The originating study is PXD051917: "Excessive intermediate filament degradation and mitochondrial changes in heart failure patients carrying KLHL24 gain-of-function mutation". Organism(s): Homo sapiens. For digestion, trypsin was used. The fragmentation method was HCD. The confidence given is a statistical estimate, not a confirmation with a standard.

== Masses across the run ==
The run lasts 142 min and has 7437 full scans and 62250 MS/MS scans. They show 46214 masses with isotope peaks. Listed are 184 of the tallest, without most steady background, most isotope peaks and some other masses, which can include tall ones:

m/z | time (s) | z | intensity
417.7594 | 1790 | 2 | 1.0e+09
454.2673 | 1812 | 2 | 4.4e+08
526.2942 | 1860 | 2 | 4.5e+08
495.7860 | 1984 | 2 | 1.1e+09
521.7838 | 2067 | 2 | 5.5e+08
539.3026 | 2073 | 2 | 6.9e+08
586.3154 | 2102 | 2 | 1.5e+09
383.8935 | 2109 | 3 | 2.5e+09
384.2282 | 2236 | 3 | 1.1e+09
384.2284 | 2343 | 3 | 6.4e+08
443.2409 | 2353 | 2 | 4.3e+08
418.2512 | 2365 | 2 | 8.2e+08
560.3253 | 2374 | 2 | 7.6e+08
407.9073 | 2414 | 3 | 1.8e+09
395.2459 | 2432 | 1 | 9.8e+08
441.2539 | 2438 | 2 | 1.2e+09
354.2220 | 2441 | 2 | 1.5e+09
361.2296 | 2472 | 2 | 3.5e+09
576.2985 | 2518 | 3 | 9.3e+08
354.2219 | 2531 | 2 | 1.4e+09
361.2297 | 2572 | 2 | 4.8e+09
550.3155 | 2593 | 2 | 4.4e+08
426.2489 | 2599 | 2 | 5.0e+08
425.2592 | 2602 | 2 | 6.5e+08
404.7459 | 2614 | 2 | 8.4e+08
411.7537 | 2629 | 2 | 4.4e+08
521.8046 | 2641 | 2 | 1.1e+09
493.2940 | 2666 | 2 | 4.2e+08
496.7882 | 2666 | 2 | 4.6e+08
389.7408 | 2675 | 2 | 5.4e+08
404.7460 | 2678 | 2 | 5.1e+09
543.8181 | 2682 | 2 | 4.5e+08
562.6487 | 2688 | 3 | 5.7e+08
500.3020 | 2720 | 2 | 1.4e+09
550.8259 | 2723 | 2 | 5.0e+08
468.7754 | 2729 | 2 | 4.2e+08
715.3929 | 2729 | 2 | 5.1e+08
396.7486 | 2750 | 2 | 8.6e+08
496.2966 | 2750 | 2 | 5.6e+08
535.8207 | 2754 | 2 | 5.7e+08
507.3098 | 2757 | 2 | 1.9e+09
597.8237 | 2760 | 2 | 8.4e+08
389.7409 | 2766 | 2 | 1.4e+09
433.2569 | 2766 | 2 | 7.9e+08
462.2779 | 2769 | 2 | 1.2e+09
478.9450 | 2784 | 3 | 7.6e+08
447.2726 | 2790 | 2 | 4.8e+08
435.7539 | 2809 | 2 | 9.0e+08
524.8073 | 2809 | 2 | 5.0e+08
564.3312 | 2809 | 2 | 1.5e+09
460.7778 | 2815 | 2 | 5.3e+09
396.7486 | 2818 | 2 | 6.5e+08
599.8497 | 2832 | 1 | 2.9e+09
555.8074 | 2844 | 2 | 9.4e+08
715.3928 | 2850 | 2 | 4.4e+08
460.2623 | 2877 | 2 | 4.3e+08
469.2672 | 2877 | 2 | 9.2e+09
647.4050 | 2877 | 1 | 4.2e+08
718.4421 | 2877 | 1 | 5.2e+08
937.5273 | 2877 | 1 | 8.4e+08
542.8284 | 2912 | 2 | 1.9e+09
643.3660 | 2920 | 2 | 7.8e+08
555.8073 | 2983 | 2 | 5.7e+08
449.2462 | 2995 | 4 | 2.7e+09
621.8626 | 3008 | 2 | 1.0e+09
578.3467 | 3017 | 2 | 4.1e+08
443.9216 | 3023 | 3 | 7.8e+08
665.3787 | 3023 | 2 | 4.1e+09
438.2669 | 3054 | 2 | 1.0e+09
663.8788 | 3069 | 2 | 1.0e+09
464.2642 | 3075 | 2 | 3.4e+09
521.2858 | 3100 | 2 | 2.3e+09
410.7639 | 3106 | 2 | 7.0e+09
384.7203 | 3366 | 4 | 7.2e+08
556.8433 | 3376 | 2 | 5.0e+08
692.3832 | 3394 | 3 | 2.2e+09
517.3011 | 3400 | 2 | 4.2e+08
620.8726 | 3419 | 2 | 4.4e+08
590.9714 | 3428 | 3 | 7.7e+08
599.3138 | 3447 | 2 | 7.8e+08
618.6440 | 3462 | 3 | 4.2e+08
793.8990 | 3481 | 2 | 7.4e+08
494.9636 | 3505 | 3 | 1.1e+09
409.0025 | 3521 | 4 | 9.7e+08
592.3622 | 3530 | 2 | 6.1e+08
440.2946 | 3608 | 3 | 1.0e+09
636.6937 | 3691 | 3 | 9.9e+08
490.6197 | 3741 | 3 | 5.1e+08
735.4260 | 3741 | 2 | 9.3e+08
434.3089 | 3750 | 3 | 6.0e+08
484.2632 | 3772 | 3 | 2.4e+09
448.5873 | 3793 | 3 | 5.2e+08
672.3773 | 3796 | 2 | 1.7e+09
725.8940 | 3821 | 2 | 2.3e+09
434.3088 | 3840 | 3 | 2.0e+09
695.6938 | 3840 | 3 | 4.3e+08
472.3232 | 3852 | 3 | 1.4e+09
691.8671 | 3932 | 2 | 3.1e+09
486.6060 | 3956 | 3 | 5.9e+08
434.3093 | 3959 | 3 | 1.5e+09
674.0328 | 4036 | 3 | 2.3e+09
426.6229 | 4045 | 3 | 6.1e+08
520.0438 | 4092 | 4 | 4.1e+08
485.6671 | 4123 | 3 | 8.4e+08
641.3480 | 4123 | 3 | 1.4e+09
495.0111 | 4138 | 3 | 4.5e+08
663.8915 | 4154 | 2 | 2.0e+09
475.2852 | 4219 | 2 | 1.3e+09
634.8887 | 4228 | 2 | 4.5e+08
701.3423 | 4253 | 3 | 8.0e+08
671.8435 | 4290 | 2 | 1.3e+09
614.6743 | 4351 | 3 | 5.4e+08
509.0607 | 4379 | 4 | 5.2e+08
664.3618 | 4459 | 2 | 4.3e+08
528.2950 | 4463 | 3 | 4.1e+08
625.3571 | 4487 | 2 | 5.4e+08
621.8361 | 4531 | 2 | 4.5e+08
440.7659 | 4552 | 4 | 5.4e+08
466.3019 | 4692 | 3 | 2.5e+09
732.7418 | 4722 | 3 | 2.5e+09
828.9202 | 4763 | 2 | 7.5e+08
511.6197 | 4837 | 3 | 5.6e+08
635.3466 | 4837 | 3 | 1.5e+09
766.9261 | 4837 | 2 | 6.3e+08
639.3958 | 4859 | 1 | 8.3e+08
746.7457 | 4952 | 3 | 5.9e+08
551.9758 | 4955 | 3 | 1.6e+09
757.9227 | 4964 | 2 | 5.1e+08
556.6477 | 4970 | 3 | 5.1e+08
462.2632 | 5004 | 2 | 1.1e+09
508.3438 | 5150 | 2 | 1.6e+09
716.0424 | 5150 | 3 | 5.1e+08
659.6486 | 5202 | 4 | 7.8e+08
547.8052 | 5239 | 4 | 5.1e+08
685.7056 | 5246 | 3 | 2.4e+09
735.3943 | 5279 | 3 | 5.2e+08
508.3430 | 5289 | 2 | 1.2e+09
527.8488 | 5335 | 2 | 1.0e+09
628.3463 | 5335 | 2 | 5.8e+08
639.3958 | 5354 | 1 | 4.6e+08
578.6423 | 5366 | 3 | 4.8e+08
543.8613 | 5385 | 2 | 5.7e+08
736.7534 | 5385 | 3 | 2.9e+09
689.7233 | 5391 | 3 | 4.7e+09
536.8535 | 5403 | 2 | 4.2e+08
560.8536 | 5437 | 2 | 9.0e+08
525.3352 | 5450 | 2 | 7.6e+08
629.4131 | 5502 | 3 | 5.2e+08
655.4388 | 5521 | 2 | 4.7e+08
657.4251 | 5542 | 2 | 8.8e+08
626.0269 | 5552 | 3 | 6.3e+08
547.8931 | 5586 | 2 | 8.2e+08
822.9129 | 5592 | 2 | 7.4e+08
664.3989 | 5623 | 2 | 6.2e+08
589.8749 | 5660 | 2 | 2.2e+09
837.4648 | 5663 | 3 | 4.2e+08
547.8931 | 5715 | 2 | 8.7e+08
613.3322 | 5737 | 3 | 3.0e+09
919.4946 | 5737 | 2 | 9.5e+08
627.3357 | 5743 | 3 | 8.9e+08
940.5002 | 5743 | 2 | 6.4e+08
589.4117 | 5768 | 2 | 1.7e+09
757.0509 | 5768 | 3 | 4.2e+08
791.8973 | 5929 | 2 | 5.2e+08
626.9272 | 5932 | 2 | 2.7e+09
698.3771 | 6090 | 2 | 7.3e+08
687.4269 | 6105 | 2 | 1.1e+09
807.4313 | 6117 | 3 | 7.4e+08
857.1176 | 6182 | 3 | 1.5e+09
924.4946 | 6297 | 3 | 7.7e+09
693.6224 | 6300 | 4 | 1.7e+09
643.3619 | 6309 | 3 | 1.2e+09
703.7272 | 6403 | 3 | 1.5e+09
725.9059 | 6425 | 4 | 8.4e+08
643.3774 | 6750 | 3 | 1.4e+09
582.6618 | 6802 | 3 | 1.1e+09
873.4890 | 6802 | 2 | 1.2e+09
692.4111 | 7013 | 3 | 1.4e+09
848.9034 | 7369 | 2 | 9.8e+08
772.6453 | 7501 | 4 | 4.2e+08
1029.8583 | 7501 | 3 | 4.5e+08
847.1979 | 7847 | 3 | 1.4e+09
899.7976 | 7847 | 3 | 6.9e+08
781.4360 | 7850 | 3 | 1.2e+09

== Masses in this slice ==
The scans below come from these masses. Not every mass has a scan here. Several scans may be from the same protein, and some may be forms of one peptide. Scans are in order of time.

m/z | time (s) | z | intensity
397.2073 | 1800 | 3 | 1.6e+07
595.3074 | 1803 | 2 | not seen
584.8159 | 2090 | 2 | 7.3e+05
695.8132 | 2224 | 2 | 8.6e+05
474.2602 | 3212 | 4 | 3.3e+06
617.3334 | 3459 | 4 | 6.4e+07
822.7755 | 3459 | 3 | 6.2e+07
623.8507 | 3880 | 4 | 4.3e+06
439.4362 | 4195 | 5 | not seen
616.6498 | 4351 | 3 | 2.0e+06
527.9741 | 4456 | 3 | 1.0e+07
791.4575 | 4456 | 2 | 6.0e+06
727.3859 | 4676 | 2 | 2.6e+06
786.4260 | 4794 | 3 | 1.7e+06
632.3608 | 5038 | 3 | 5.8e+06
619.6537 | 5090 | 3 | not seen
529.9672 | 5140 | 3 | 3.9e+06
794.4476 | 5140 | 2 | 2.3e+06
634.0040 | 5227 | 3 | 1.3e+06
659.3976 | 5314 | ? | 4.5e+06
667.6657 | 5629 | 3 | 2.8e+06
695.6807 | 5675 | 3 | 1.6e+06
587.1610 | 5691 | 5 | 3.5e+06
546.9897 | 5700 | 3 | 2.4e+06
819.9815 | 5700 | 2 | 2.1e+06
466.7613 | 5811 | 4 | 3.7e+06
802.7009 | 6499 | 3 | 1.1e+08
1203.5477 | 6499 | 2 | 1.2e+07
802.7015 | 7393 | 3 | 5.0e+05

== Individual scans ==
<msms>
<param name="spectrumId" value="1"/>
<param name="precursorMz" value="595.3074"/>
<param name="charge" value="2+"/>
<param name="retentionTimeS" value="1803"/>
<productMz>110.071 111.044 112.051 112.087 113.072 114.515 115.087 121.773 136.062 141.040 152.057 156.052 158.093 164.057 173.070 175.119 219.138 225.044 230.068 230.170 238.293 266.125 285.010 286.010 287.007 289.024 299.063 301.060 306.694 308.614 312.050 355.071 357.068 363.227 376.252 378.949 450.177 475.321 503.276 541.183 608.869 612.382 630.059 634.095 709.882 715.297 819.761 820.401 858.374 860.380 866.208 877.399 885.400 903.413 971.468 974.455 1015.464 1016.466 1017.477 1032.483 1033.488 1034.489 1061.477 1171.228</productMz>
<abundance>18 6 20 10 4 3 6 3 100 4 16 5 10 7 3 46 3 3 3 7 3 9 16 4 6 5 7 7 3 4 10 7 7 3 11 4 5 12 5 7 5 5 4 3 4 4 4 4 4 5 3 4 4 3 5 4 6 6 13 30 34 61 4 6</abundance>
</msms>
What it could be: {"[TMTpro]-AVHQC[Carbamidomethyl]DR": "90%"}
Source protein: Cytosolic Fe-S cluster assembly factor NUBP2 (NUBP2, Q9Y5Y2)
Fragment annotation:
ion	m/z
y1	175.119
immonium H	110.071
b2	475.321
b1	376.252
immonium R-NH3	112.087
y1-NH3	158.093
y3	450.177
b3	612.382
y5	715.297

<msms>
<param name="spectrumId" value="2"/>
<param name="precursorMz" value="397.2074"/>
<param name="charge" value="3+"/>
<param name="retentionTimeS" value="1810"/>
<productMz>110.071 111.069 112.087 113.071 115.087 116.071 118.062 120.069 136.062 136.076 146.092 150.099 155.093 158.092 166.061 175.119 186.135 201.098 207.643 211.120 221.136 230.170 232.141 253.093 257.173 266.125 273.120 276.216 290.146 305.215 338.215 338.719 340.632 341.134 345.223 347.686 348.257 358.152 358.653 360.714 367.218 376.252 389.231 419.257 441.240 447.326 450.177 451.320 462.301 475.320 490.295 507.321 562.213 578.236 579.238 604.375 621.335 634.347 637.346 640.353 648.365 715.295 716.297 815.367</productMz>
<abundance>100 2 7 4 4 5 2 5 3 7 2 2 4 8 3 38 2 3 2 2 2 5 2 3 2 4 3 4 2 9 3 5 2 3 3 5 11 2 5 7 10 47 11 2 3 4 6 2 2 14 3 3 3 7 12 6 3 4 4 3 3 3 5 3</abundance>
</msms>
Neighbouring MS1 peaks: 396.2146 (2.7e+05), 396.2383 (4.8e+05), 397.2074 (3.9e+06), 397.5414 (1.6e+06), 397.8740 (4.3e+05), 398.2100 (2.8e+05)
The same neutral mass as scan 1, at another charge and at about the same time. The peaks in common include scan 1's b1, b2, y1, y3 and y5.
What it could be: {"[TMTpro]-AVHQC[Carbamidomethyl]DR": "99%"}
Source protein: Cytosolic Fe-S cluster assembly factor NUBP2 (NUBP2, Q9Y5Y2)
Fragment annotation:
ion	m/z
immonium H	110.071
b1	376.252
y1	175.119
b2	475.320
a1	348.257
cleaved tag	305.215
y1-NH3	158.092
immonium R-NH3	112.087
y4	578.236
y3	450.177
internal HQ	266.125
a2	447.326
y5	715.295
y2-NH3	273.120
y5 2+	358.152
y2	290.146

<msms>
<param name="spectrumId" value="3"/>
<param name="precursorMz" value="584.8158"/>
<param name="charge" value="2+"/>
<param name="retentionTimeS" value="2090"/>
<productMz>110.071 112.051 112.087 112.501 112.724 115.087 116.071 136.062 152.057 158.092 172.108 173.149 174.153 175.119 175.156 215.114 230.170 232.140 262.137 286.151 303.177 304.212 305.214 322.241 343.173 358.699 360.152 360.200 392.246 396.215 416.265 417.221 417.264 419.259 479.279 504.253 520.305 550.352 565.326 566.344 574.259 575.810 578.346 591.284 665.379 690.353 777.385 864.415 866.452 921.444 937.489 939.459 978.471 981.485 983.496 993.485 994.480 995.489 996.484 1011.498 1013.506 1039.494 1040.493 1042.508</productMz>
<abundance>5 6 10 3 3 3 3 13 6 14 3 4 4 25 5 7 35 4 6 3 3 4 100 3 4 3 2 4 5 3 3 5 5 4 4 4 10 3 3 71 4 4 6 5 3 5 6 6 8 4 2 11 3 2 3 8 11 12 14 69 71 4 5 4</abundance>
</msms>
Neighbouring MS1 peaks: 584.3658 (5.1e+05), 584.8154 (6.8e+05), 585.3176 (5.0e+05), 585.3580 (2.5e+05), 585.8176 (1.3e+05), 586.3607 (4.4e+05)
What it could be: {"[TMTpro]-SSVSSGGAGR": "99%"}
Source protein: Kinetochore protein NDC80 homolog (NDC80, O14777)
Fragment annotation:
ion	m/z
cleaved tag	305.214
y1	175.119
y1-NH3	158.092
immonium R-NH3	112.087
b7	866.452
y2-NH3	215.114
y9	777.385
b3	578.346
y5	417.221
y7	591.284
b1	392.246
y8	690.353
b2	479.279
y6	504.253
y4	360.200
y2	232.140
y7-NH3	574.259
parent-H2O 2+	575.810
y4-NH3	343.173
y3-NH3	286.151
b4	665.379
y3	303.177
a3	550.352
b8	937.489

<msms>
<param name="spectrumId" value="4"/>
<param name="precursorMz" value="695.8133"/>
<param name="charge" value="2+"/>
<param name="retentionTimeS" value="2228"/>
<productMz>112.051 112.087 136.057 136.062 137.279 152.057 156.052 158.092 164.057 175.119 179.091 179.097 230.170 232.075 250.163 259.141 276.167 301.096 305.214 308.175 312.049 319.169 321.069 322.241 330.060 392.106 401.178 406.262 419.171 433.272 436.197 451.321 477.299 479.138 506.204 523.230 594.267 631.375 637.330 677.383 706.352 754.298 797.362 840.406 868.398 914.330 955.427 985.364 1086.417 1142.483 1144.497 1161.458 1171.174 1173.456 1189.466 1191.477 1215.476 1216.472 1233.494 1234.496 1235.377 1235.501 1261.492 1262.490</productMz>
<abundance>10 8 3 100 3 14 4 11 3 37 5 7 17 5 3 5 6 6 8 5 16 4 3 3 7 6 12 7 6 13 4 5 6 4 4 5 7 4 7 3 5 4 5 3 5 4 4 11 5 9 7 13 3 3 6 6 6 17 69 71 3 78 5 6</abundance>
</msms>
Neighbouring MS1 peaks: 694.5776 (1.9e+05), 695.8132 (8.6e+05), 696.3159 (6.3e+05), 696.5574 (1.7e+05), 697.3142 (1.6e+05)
What it could be: {"[TMTpro]-TAC[Carbamidomethyl]C[Carbamidomethyl]ASC[Carbamidomethyl]TR": "99%"}
Source protein: Thrombospondin type-1 domain-containing protein 4 (THSD4, Q6ZMP0)
Fragment annotation:
ion	m/z
y1	175.119
y1-NH3	158.092
y8	985.364
immonium R-NH3	112.087
cleaved tag	305.214
b1	406.262
b3	637.330
y5	594.267
y2	276.167
b2	477.299
y3-NH3	419.171
b5	868.398
y4	523.230
b4	797.362
y2-NH3	259.141
y6	754.298
y7	914.330
y4-NH3	506.204
y3	436.197
b6	955.427
a5	840.406

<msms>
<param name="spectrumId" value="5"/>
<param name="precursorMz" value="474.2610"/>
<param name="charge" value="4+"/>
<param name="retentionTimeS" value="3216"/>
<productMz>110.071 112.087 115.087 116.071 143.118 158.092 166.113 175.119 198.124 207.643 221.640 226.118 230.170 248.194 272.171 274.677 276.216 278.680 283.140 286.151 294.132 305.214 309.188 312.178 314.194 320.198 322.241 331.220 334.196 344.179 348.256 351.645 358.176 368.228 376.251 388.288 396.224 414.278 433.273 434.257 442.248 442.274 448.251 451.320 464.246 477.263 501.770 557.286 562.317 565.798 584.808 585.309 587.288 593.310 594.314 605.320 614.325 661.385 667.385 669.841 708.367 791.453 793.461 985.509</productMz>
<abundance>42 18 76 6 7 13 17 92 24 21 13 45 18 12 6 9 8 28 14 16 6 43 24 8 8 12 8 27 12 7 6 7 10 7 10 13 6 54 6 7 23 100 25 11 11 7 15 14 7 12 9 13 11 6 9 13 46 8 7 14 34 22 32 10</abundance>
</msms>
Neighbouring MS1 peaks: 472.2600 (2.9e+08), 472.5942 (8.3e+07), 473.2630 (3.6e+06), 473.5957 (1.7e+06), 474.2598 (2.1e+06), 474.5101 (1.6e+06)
What it could be: {"[TMTpro]-HPQPQGLEVTGDRR": "90%"}
Source protein: Thrombospondin type-1 domain-containing protein 4 (THSD4, Q6ZMP0)
Fragment annotation:
ion	m/z
b1	442.274
y1	175.119
a1	414.278
y11 2+	614.325
internal PQ	226.118
cleaved tag	305.214
immonium H	110.071
y2	331.220
internal PQ-CO	198.124
immonium R-NH3	112.087
y2 2+	166.113
y9 2+	501.770
y10-NH3 2+	557.286
y12-NH3 2+	669.841
internal PQG	283.140
y1-NH3	158.092
y11-H2O 2+	605.320
b1 2+	221.640
y10 2+	565.798
b3 2+	334.196
y5-NH3	587.288
y9-NH3	985.509
y2-NH3	314.194
b3	667.385
internal PQGL	396.224

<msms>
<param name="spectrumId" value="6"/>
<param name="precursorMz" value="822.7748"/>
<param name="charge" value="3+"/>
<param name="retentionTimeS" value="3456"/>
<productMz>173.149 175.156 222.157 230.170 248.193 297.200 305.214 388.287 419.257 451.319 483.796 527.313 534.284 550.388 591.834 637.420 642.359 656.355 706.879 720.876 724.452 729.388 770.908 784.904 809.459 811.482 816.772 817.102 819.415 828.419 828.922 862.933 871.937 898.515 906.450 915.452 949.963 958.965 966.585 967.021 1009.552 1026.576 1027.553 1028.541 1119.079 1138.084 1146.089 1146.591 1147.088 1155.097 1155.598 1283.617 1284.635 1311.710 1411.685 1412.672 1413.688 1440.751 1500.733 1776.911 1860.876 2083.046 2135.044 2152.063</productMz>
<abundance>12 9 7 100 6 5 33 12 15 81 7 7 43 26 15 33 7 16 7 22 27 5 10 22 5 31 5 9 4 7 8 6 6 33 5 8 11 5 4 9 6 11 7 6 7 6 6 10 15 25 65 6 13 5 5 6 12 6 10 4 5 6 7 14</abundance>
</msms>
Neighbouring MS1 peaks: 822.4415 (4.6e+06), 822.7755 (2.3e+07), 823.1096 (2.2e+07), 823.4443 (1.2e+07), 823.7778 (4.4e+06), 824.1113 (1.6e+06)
What it could be: {"[TMTpro]-NDK[TMTpro]SEEEQSSSSVK[TMTpro]": "99%"}
Source protein: Isoform C1 of Heterogeneous nuclear ribonucleoproteins C1/C2 (HNRNPC, P07910-2) (or a close relative)
Fragment annotation:
ion	m/z
y1	451.319
b2	534.284
cleaved tag	305.214
y3	637.420
y6	898.515
y5	811.482
y4	724.452
y2	550.388
b7 2+	720.876
b8 2+	784.904
b6 2+	656.355
b1	419.257
b5 2+	591.834
b12-H2O 2+	949.963
y7	1026.576
y11	1500.733
parent-NH3 3+	817.102
y12 2+	967.021
b9 2+ isotope	828.922
b11 2+	915.452
b4 2+	527.313
b3 2+	483.796
b9 2+	828.419
b10 2+	871.937
b7	1440.751
b10-H2O 2+	862.933
y7-NH3	1009.552
b12 2+	958.965
b6	1311.710
b11-H2O 2+	906.450
parent-H2O 3+	816.772
b3	966.585
b9-H2O 2+	819.415

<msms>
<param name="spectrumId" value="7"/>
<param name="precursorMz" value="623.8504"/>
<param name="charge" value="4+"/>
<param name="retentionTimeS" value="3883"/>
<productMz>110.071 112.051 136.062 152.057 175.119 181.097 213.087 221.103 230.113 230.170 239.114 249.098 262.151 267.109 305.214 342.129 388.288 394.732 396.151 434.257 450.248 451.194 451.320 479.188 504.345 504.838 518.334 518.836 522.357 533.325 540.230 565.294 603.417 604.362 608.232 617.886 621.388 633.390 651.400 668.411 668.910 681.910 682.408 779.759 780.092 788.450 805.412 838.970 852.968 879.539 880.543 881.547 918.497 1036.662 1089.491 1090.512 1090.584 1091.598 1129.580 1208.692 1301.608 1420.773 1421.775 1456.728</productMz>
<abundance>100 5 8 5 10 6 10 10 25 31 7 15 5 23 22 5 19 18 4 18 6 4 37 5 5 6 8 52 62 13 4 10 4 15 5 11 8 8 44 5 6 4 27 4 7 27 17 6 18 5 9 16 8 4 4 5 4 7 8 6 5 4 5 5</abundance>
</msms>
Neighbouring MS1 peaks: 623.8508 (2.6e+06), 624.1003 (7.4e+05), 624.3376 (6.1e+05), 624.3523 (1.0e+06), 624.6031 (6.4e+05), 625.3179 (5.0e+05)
What it could be: {"[TMTpro]-EVAK[TMTpro]PTEPDEHEAK[TMTpro]": "99%"}
Source protein: Protein TANC1 (TANC1, Q9C0D5)
Fragment annotation:
ion	m/z
immonium H	110.071
y2	522.357
b4 2+	518.836
y3	651.400
y1	451.320
b7 2+	682.408
internal EH	267.109
cleaved tag	305.214
b1	434.257
b10 2+	852.968
y4 2+	394.732
internal EH-H2O	249.098
b3	604.362
b2	533.325
b6 2+	617.886
internal PD	213.087
y7 2+	565.294
y7	1129.580
y3-H2O	633.390
internal EH-CO	239.114
y5-H2O 2+	450.248
internal EPD	342.129
y10	1456.728
y2-H2O	504.345
internal PDEH	479.188
internal PDEHE	608.232
internal VAK[TMTpro]	603.417
b4	1036.662
internal PTEPD	540.230
internal EHE	396.151

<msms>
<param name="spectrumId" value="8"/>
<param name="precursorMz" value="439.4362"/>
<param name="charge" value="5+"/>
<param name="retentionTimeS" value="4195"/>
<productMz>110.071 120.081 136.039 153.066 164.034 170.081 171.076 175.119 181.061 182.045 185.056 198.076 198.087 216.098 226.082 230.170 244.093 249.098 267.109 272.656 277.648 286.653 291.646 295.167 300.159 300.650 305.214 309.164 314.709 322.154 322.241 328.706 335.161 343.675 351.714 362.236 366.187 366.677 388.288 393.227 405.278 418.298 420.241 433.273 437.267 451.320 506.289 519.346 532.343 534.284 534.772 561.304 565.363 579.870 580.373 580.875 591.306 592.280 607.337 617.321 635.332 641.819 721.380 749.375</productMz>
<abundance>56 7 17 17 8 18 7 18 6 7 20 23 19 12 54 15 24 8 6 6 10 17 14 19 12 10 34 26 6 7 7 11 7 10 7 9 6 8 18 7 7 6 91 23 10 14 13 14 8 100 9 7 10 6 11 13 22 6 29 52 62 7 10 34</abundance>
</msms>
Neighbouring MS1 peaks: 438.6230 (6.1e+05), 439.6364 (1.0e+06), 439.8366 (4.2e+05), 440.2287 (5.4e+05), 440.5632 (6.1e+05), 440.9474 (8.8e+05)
What it could be: {"[TMTpro]-GAVIEHVDHSGMRPLDR": "99%"}
Source protein: Protein TANC1 (TANC1, Q9C0D5)
Fragment annotation:
ion	m/z
immonium H	110.071
cleaved tag	305.214
b2	433.273
y1	175.119
y9 2+	534.772
b1	362.236
b3	532.343
a2	405.278
y11 2+	641.819
y10 2+	592.280

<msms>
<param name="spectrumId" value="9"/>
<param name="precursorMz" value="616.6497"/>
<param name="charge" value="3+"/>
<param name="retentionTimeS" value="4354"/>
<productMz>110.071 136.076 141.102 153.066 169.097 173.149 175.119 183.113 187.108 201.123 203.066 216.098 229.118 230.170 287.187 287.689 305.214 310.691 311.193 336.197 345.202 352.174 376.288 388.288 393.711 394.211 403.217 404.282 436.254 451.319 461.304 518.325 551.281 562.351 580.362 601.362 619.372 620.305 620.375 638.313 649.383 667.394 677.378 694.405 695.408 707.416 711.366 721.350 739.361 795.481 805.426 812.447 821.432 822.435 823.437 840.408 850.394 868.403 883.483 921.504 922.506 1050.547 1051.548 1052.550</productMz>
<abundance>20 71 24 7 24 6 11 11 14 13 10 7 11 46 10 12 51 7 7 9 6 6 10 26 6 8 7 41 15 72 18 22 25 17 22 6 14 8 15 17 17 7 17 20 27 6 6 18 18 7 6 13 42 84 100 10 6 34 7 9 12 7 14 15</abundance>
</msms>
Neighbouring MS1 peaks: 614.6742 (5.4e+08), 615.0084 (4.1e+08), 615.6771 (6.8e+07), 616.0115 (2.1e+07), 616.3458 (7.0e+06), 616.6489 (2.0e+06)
What it could be: unidentified

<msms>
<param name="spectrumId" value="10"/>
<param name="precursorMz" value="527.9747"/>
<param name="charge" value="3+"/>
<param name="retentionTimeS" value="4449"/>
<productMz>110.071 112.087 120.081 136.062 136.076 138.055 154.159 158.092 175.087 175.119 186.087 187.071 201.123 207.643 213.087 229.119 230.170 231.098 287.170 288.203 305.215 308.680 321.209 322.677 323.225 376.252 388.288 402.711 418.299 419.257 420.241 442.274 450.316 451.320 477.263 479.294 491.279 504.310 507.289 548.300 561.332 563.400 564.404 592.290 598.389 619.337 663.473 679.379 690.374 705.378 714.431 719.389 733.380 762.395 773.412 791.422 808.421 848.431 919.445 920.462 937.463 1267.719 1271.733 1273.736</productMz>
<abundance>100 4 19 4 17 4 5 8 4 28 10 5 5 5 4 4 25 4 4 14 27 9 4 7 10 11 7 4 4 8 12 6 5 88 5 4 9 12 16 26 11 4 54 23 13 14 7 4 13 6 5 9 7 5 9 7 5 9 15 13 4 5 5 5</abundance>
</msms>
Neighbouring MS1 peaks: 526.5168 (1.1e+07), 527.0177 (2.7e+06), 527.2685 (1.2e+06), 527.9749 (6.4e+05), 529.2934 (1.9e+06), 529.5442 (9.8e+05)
What it could be: {"[TMTpro]-NEANADVLK[TMTpro]": "99%"}
Source protein: RELT-like protein 1 (RELL1, Q8IUW5)
Fragment annotation:
ion	m/z
y1	451.320
y2	564.404
cleaved tag	305.215
b2	548.300
b6	919.445
b3	619.337
b1	419.257
y3	663.473
b4	733.380

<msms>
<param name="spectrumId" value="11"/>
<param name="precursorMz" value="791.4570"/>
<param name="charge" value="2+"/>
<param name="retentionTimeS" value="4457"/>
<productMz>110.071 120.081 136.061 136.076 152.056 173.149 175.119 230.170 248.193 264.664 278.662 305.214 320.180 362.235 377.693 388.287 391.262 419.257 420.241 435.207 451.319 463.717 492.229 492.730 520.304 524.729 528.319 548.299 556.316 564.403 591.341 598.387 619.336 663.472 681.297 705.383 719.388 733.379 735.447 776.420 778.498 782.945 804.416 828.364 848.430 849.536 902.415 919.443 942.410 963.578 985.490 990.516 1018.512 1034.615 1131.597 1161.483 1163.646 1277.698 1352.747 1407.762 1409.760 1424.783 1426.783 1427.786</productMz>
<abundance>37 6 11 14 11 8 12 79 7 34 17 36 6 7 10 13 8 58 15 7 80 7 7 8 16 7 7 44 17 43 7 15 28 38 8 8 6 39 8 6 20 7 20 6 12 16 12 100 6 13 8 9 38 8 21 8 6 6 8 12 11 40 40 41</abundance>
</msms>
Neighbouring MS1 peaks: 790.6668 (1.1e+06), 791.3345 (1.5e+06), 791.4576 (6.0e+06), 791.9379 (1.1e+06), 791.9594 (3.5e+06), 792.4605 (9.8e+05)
The same neutral mass as scan 10, in a different charge state and at about the same time. The peaks in common include scan 10's b1, b2, b3, b4, b6, y1, y2 and y3.
What it could be: {"[TMTpro]-NEANADVLK[TMTpro]": "99%"}
Source protein: RELT-like protein 1 (RELL1, Q8IUW5)
Fragment annotation:
ion	m/z
b6	919.443
y1	451.319
b1	419.257
b2	548.299
y2	564.403
b4	733.379
y3	663.472
b7	1018.512
cleaved tag	305.214
b3	619.336
b8	1131.597
b5	804.416
y4	778.498
y5	849.536
a2	520.304
y6	963.578
b6-NH3	902.415
a7	990.516
y7	1034.615
a4	705.383
a1	391.262
parent-NH3 2+	782.945
a3	591.341
a5	776.420
Likely co-fragmented peptide: [TMTpro]-GGHM[Oxidation]DDGGYSMNFNMSSSR, 3+, precursor 790.67. Ions: y1 175.119, b3 556.316, y6 681.297, y7 828.364, y8 942.410

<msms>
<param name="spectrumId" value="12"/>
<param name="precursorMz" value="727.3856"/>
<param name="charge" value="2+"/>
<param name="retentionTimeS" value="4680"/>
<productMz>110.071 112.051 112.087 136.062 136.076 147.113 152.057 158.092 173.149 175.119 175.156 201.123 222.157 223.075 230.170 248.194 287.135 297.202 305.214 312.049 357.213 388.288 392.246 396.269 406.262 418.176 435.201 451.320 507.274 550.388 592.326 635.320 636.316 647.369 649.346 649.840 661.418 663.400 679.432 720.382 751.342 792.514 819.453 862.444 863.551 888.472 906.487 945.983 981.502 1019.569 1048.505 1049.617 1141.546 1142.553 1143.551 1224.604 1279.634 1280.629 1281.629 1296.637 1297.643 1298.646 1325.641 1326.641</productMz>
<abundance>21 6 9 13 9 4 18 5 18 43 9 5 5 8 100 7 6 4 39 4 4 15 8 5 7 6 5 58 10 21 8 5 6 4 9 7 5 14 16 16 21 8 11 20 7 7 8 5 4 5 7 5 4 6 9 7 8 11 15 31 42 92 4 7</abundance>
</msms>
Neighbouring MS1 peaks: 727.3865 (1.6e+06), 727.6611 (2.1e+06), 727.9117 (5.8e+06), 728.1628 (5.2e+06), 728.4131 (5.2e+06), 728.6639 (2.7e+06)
What it could be: {"[TMTpro]-TGEGAVSLMER": "99%"}
Source protein: Anaphase-promoting complex subunit 5 (ANAPC5, Q9UJX4)
Fragment annotation:
ion	m/z
y1	175.119
cleaved tag	305.214
y8	862.444
b5	720.382
b6	819.453
b4	649.346
immonium R-NH3	112.087
b7	906.487
b3	592.326
y10	1048.505
b7-H2O	888.472
b1	406.262
y2-NH3	287.135
y3-NH3	418.176
y1-NH3	158.092
y5	635.320
b8	1019.569
y3	435.201

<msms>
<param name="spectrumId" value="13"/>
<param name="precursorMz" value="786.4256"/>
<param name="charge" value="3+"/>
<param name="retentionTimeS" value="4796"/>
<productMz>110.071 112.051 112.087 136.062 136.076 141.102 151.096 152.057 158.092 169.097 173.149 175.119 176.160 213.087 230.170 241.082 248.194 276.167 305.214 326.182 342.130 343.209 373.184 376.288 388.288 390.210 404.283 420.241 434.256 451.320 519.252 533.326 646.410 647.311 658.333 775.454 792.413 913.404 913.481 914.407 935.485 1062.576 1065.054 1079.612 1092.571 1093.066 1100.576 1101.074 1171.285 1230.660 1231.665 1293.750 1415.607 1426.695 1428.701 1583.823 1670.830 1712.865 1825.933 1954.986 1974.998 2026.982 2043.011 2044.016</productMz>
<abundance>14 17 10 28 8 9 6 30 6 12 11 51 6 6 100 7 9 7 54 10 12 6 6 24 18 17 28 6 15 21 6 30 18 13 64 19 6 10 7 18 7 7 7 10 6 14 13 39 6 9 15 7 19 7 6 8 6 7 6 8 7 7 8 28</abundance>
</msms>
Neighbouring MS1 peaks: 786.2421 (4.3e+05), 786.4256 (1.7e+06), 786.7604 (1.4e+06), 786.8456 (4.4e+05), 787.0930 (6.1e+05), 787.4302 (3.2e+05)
What it could be: {"[TMTpro]-VELEC[Carbamidomethyl]ETIK[TMTpro]QENTR": "99%"}
Source protein: Kinetochore protein NDC80 homolog (NDC80, O14777)
Fragment annotation:
ion	m/z
cleaved tag	305.214
y1	175.119
b2	533.326
b1	404.283
a1	376.288
b4	775.454
b3	646.410
y3	390.210
y5	647.311
y6	1079.612
immonium R-NH3	112.087
y8	1293.750
b5	935.485
y2	276.167
y4	519.252
y1-NH3	158.092
y3-NH3	373.184

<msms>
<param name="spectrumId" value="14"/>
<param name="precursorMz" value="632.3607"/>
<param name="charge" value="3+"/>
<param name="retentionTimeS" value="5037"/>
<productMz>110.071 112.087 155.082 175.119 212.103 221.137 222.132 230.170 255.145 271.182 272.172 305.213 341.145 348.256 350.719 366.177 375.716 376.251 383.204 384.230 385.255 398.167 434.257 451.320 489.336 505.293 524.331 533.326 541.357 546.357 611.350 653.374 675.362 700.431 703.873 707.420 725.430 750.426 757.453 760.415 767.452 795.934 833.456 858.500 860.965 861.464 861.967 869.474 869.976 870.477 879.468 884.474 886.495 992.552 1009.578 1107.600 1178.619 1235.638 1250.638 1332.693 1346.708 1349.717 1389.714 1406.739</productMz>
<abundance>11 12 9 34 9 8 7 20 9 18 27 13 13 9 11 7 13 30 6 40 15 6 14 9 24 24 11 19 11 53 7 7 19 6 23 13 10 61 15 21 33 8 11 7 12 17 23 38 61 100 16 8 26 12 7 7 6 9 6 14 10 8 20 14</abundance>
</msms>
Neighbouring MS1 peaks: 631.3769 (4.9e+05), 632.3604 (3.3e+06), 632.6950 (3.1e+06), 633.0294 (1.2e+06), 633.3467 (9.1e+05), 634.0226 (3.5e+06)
What it could be: {"[TMTpro]-ALGPGGELEPERLPR": "99%"}
Source protein: Vacuolar ATPase assembly protein VMA12 (VMA12, Q8N511)
Fragment annotation:
ion	m/z
y6-NH3	750.426
b3	546.357
y6 2+	384.230
y1	175.119
y6	767.452
b1	376.251
y2	272.172
b7	886.495
b2	489.336
y8 2+	505.293
y13 2+	703.873
y14 2+	760.415
y13-NH3	1389.714
y12 2+	675.362
y4 2+	271.182
y7-NH3	879.468
b6	757.453
y3	385.255
y12-NH3	1332.693
y13	1406.739
internal PGGE	341.145
cleaved tag	305.213
y6-NH3 2+	375.716
immonium R-NH3	112.087
y8-NH3	992.552
y4-NH3	524.331
y4	541.357
y2-NH3	255.145
a1	348.256
internal GPG	212.103
y11-NH3	1235.638
internal GP	155.082
y12	1349.717
y8	1009.578
y5-NH3	653.374
a7	858.500
b5	700.431
internal PER	383.204
y10-NH3	1178.619

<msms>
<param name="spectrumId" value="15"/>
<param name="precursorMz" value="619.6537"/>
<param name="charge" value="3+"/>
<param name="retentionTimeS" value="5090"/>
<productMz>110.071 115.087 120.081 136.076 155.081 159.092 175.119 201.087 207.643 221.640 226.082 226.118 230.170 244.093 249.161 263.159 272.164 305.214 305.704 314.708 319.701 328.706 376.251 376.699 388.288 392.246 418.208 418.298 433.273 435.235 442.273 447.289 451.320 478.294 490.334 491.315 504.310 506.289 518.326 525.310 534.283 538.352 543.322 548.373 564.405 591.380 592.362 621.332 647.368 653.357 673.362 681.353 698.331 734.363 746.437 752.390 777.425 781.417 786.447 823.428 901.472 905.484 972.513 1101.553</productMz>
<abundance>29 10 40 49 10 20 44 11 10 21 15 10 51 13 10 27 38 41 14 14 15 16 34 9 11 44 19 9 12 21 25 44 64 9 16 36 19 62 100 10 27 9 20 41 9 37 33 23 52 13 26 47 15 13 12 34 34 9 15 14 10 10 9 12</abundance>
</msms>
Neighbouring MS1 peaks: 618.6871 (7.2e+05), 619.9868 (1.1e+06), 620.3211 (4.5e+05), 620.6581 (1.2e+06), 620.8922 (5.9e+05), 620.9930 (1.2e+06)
What it could be: {"[TMTpro]-DGGFAAEQGVSVPYR": "99%"}
Source protein: Receptor tyrosine-protein kinase erbB-4 (ERBB4, Q15303)
Fragment annotation:
ion	m/z
a3	506.289
immonium Y	136.076
b4	681.353
y1	175.119
a1	392.246
cleaved tag	305.214
immonium F	120.081
y7	777.425
b5	752.390
b3	534.283
y5	621.332
y3	435.235
y3-NH3	418.208
b6	823.428
a4	653.357
y8	905.484

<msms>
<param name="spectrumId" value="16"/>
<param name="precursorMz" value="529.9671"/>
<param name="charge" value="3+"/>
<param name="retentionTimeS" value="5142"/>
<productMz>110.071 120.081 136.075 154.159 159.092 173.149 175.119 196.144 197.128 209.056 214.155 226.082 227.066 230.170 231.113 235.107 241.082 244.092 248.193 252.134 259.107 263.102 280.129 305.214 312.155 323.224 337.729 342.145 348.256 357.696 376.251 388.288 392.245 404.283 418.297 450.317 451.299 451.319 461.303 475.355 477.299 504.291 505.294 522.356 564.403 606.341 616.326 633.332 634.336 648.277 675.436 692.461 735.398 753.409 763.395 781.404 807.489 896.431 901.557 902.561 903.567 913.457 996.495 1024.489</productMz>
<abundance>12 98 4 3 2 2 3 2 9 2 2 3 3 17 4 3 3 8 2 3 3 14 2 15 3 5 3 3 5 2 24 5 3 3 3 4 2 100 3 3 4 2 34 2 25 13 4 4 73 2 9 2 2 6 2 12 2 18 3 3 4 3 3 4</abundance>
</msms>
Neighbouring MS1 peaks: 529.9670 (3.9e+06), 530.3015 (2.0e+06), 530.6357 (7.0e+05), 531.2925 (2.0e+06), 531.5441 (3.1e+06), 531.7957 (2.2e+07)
What it could be: {"[TMTpro]-AEEFDQIK[TMTpro]": "99%"}
Source protein: Activating signal cointegrator 1 complex subunit 3 (ASCC3, Q8N3C0)
Fragment annotation:
ion	m/z
y1	451.319
immonium F	120.081
b3	634.336
b2	505.294
y2	564.403
b1	376.251
b5	896.431
cleaved tag	305.214
internal FD	263.102
a3	606.341
b4	781.404
y3-NH3	675.436
internal DQ	244.092
a4	753.409
a1	348.256
b6	1024.489
a2	477.299
b3-H2O	616.326
internal FD-CO	235.107
a6	996.495
y3	692.461
y4	807.489
b4-H2O	763.395

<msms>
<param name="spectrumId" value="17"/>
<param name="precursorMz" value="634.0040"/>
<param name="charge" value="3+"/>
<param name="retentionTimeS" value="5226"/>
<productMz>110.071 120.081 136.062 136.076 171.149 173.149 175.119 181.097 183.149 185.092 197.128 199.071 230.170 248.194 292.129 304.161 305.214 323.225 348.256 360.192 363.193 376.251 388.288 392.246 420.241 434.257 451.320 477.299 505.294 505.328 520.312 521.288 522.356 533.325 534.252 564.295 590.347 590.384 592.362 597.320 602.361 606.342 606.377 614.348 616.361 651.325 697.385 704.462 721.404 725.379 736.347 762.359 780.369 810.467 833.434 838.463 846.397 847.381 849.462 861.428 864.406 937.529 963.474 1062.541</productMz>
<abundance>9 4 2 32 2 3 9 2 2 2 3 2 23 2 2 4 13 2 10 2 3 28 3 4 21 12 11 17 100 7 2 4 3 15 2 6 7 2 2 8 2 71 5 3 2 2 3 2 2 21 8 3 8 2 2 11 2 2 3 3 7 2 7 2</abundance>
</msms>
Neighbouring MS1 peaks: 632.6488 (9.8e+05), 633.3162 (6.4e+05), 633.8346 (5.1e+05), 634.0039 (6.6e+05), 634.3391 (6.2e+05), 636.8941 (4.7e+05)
What it could be: {"[TMTpro]-EYQLVVQTTTEER": "99%"}
Source protein: Kinetochore protein NDC80 homolog (NDC80, O14777)
Fragment annotation:
ion	m/z
immonium Y	136.076
b3	725.379
cleaved tag	305.214
b1	434.257
b4	838.463
y1	175.119
y6	736.347
b2	597.320
y8	963.474
y7	864.406
y2	304.161
a3	697.385
b5	937.529
y4	534.252
y7-NH3	847.381
a4	810.467
y9	1062.541
y7-H2O	846.397

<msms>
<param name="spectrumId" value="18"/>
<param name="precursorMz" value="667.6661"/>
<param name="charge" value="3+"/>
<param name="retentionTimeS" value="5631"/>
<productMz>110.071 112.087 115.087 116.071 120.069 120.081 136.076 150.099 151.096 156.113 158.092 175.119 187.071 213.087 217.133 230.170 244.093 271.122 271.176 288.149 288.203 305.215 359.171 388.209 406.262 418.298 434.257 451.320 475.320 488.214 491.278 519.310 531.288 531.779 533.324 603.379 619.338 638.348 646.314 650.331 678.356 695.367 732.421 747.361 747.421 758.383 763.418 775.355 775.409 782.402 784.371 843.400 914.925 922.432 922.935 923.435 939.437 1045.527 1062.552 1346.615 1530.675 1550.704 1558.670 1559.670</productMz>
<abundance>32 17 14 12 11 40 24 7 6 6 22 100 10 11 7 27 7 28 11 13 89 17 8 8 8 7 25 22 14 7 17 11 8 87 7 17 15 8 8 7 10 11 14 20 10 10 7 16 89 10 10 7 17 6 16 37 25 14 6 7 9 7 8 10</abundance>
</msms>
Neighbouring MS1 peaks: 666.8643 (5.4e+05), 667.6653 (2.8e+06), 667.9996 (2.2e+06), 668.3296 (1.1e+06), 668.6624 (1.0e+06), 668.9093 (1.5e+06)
What it could be: {"[TMTpro]-EGFGEDMRPFNELR": "99%"}
Source protein: Protein TANC1 (TANC1, Q9C0D5)
Fragment annotation:
ion	m/z
y1	175.119
y6	775.409
y2	288.203
y8 2+	531.779
immonium F	120.081
b6	939.437
b1	434.257
y1-NH3	158.092
b2	491.278
cleaved tag	305.215
immonium R-NH3	112.087
y8-NH3	1045.527
internal MR	288.149
y2-NH3	271.176
b4	695.367
y13 2+	784.371
y5	678.356
internal GE	187.071
y6-NH3	758.383
internal PFN	359.171
y6 2+	388.209
b3	638.348
y4	531.288
a1	406.262
y11-NH3	1346.615
internal PFNE	488.214
internal NE	244.093
y13-NH3	1550.704
y8	1062.552

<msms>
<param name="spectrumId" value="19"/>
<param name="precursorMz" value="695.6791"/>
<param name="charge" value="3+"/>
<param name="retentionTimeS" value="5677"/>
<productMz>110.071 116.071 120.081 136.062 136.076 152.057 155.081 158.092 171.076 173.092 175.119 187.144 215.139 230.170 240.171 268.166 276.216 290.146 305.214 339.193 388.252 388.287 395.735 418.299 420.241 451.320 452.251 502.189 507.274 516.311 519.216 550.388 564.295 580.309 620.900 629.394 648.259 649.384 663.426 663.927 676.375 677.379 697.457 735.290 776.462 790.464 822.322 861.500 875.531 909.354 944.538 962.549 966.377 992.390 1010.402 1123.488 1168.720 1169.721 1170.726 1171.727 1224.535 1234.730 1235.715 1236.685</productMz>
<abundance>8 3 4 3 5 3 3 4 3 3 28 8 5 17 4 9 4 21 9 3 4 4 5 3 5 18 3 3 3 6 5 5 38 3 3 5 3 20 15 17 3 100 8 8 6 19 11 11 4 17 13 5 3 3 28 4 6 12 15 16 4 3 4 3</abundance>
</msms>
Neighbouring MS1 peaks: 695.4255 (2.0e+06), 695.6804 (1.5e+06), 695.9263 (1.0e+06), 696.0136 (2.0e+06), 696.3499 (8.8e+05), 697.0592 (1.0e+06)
What it could be: {"[TMTpro]-DSGIIATITSSSENDDR": "99%"}
Source protein: Protein TANC1 (TANC1, Q9C0D5)
Fragment annotation:
ion	m/z
b4	677.379
b3	564.295
y9	1010.402
y1	175.119
y2	290.146
a4	649.384
b5	790.464
y8	909.354
b7-H2O	944.538
y7	822.322
b6	861.500
cleaved tag	305.214
internal TI-CO	187.144
y6	735.290
y4	519.216
b1	420.241
internal TI	215.139
b7	962.549
y1-NH3	158.092
y10	1123.488
y11	1224.535
internal AT-H2O	155.081
y9-H2O	992.390
b2	507.274
y5	648.259
internal AT	173.092
y4-NH3	502.189

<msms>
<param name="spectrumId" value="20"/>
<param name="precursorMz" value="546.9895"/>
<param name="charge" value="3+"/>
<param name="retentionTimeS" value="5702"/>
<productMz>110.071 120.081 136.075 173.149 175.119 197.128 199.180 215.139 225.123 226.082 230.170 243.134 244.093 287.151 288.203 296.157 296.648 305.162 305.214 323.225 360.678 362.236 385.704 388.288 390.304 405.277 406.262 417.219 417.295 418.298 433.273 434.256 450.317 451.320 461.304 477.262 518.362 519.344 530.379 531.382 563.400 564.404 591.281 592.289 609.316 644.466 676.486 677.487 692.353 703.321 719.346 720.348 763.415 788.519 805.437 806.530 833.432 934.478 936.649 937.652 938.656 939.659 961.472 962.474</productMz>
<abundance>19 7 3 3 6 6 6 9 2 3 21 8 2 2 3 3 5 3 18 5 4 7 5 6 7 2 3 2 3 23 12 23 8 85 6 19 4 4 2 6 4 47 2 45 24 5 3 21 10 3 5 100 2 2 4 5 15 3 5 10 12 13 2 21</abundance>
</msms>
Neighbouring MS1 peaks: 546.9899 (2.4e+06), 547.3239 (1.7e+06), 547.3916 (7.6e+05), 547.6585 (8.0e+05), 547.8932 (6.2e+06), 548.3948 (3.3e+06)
What it could be: {"[TMTpro]-GDDQLELIK[TMTpro]": "99%"}
Source protein: Isoform C1 of Heterogeneous nuclear ribonucleoproteins C1/C2 (HNRNPC, P07910-2) (or a close relative)
Fragment annotation:
ion	m/z
b4	720.348
y1	451.320
y2	564.404
b3	592.289
b6	962.474
y3	677.487
b2	477.262
cleaved tag	305.214
b5	833.432
a4	692.353
internal LE-CO	215.139
internal LE	243.134
b1	362.236
y4	806.530
a5	805.437
a6	934.478
b4-NH3	703.321
y4-H2O	788.519
internal DQ	244.093
internal LE-H2O	225.123

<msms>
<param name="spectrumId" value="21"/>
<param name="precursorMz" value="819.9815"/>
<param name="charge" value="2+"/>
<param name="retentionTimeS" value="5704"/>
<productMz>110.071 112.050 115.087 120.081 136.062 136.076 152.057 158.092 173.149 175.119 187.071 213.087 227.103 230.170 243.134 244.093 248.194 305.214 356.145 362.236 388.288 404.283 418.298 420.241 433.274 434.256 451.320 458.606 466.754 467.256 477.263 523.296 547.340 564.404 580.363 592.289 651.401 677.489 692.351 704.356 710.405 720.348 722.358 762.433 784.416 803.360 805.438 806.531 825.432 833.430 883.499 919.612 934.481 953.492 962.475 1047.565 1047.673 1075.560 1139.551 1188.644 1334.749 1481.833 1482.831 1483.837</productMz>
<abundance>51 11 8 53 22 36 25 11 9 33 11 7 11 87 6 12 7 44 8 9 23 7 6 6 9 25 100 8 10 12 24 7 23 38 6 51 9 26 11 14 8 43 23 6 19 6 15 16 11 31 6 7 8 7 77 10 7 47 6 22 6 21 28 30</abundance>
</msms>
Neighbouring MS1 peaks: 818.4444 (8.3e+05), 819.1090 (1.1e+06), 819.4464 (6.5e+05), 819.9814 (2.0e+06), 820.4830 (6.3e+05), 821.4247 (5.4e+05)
The same neutral mass as scan 20, in a different charge state and at about the same time. The peaks in common include that scan's b3, b4, b5, b6, y1, y2, y3 and y4.
What it could be: {"[TMTpro]-GDDQLELIK[TMTpro]": "99%"}
Source protein: Isoform C1 of Heterogeneous nuclear ribonucleoproteins C1/C2 (HNRNPC, P07910-2) (or a close relative)
Fragment annotation:
ion	m/z
y1	451.320
b6	962.475
b3	592.289
b7	1075.560
cleaved tag	305.214
b4	720.348
y2	564.404
b5	833.430
y3	677.489
b2	477.263
b8	1188.644
y4	806.531
a5	805.438
a4	692.351
a7	1047.565
b1	362.236
a6	934.481
y5	919.612
y6	1047.673

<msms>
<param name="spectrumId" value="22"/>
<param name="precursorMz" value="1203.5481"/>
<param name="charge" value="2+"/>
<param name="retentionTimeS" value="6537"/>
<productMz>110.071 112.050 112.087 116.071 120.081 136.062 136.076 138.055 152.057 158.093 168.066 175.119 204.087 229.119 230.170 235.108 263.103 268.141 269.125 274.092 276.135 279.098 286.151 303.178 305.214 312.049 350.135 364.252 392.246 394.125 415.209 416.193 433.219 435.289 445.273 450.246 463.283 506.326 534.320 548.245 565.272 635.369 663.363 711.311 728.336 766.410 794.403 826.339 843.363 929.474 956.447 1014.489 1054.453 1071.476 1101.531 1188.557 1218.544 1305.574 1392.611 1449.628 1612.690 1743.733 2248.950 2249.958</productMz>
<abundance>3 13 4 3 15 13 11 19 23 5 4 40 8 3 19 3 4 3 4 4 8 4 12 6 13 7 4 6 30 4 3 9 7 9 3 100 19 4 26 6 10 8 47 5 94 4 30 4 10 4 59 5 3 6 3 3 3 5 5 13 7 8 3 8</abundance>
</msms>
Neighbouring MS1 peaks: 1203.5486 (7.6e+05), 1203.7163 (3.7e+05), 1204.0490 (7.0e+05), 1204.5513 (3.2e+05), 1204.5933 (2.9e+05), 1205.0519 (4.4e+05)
What it could be: {"[TMTpro]-SAAEMYGSSFDLDYDFQR": "99%"}
Source protein: Isoform C1 of Heterogeneous nuclear ribonucleoproteins C1/C2 (HNRNPC, P07910-2)
Fragment annotation:
ion	m/z
y3	450.246
y5	728.336
y7	956.447
b4	663.363
y1	175.119
b5	794.403
b1	392.246
b3	534.320
b2	463.283
immonium F	120.081
y12	1449.628
cleaved tag	305.214
y2-NH3	286.151
immonium Y	136.076
y4	565.272
y6	843.363
a2	435.289
a4	635.369
internal FQ	276.135
y14	1743.733
y3-NH3	433.219
y13	1612.690
a1	364.252
y2	303.178
y4-NH3	548.245
y8	1071.476
y5-NH3	711.311
b7	1014.489
y1-NH3	158.093
y10	1305.574
y11	1392.611
immonium R-NH3	112.087
y6-NH3	826.339
a5	766.410
a3	506.326
internal DYD	394.125
internal FD	263.103
internal DY	279.098
internal SFD	350.135
internal SF	235.108
b9	1188.557
y8-NH3	1054.453
b2-H2O	445.273
internal DL	229.119
y9	1218.544

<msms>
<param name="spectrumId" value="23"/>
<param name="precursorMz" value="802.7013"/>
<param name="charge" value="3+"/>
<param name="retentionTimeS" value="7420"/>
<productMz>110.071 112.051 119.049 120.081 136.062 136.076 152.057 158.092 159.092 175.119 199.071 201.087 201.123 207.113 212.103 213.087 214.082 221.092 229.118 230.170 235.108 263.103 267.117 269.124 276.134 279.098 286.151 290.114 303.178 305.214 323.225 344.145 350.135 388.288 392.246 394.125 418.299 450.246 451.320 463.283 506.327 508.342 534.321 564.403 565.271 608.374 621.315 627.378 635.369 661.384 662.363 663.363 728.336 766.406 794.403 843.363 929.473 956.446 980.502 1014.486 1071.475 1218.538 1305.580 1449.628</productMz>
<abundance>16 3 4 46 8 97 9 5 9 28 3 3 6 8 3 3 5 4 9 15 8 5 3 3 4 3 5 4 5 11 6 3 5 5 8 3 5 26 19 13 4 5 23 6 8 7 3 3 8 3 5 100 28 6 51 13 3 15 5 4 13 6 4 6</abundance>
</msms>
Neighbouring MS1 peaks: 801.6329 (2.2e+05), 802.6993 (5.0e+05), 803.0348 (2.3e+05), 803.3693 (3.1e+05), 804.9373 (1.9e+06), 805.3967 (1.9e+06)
Same neutral mass as scan 22, at another charge, but 15 min later. The peaks in common include that scan's y4, y5, y6, y7, y8, y9, y10 and y12.
What it could be: {"[TMTpro]-SAAEMYGSSFDLDYDFQR": "99%"}
Source protein: Isoform C1 of Heterogeneous nuclear ribonucleoproteins C1/C2 (HNRNPC, P07910-2)
Fragment annotation:
ion	m/z
b4	663.363
immonium Y	136.076
b5	794.403
immonium F	120.081
y5	728.336
y1	175.119
y3	450.246
b3	534.321
y7	956.446
y6	843.363
y8	1071.475
b2	463.283
cleaved tag	305.214
internal DL	229.118
b1	392.246
a4	635.369
internal SF	235.108
y4	565.271
internal SF-CO	207.113
internal DL-CO	201.123
a5	766.406
y9	1218.538
y12	1449.628
internal SFD	350.135
y1-NH3	158.092
y2-NH3	286.151
y2	303.178
internal FD	263.103
internal YG	221.092
a3	506.327
b7	1014.486
y10	1305.580
internal FQ	276.134
internal DLD	344.145
internal DY	279.098
internal DYD	394.125
internal AE	201.087

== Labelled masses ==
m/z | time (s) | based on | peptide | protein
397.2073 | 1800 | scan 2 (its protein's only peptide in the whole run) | [TMTpro]-AVHQC[Carbamidomethyl]DR | NUBP2 (rests on one peptide)
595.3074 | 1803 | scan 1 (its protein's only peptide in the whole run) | [TMTpro]-AVHQC[Carbamidomethyl]DR | NUBP2 (rests on one peptide)
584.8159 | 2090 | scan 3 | [TMTpro]-SSVSSGGAGR | NDC80
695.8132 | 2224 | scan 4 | [TMTpro]-TAC[Carbamidomethyl]C[Carbamidomethyl]ASC[Carbamidomethyl]TR | THSD4
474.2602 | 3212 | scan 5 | [TMTpro]-HPQPQGLEVTGDRR | THSD4
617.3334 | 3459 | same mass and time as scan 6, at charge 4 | [TMTpro]-NDK[TMTpro]SEEEQSSSSVK[TMTpro] | HNRNPC (or a close relative)
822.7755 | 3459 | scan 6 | [TMTpro]-NDK[TMTpro]SEEEQSSSSVK[TMTpro] | HNRNPC (or a close relative)
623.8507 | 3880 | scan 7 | [TMTpro]-EVAK[TMTpro]PTEPDEHEAK[TMTpro] | TANC1
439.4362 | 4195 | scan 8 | [TMTpro]-GAVIEHVDHSGMRPLDR | TANC1
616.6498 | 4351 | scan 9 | not assigned | -
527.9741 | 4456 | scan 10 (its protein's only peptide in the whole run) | [TMTpro]-NEANADVLK[TMTpro] | RELL1 (rests on one peptide)
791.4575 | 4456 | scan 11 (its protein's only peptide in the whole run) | [TMTpro]-NEANADVLK[TMTpro] | RELL1 (rests on one peptide)
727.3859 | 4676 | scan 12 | [TMTpro]-TGEGAVSLMER | ANAPC5
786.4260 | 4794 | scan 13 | [TMTpro]-VELEC[Carbamidomethyl]ETIK[TMTpro]QENTR | NDC80
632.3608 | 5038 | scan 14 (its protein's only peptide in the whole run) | [TMTpro]-ALGPGGELEPERLPR | VMA12 (rests on one peptide)
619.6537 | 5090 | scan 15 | [TMTpro]-DGGFAAEQGVSVPYR | ERBB4
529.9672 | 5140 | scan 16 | [TMTpro]-AEEFDQIK[TMTpro] | ASCC3
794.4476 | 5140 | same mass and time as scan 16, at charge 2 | [TMTpro]-AEEFDQIK[TMTpro] | ASCC3
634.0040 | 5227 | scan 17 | [TMTpro]-EYQLVVQTTTEER | NDC80
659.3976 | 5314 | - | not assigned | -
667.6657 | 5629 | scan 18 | [TMTpro]-EGFGEDMRPFNELR | TANC1
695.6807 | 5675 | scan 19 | [TMTpro]-DSGIIATITSSSENDDR | TANC1
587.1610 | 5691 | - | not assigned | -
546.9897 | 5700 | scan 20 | [TMTpro]-GDDQLELIK[TMTpro] | HNRNPC (or a close relative)
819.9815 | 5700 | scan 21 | [TMTpro]-GDDQLELIK[TMTpro] | HNRNPC (or a close relative)
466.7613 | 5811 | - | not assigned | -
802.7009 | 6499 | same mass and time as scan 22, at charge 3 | [TMTpro]-SAAEMYGSSFDLDYDFQR | HNRNPC
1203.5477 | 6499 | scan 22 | [TMTpro]-SAAEMYGSSFDLDYDFQR | HNRNPC
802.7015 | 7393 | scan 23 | [TMTpro]-SAAEMYGSSFDLDYDFQR | HNRNPC

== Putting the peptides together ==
- Scans 3, 13 and 17: 3 peptides of Kinetochore protein NDC80 homolog (NDC80, O14777). These scans cover residues 4-13, 338-351 and 563-575 of its 642 residues.
- Scans 4 and 5: 2 peptides of Thrombospondin type-1 domain-containing protein 4 (THSD4, Q6ZMP0). These scans cover residues 142-155 and 998-1006 of its 1018 residues.
- Scans 6, 20, 21, 22 and 23: 3 peptides of Isoform C1 of Heterogeneous nuclear ribonucleoproteins C1/C2 (HNRNPC, P07910-2). These scans cover residues 100-117, 217-230 and 263-271 of its 293 residues. 2 of the peptides could also come from a close relative.
- Scans 7, 8, 18 and 19: 4 peptides of Protein TANC1 (TANC1, Q9C0D5). These scans cover residues 111-124, 223-239, 1234-1250 and 1322-1335 of its 1861 residues.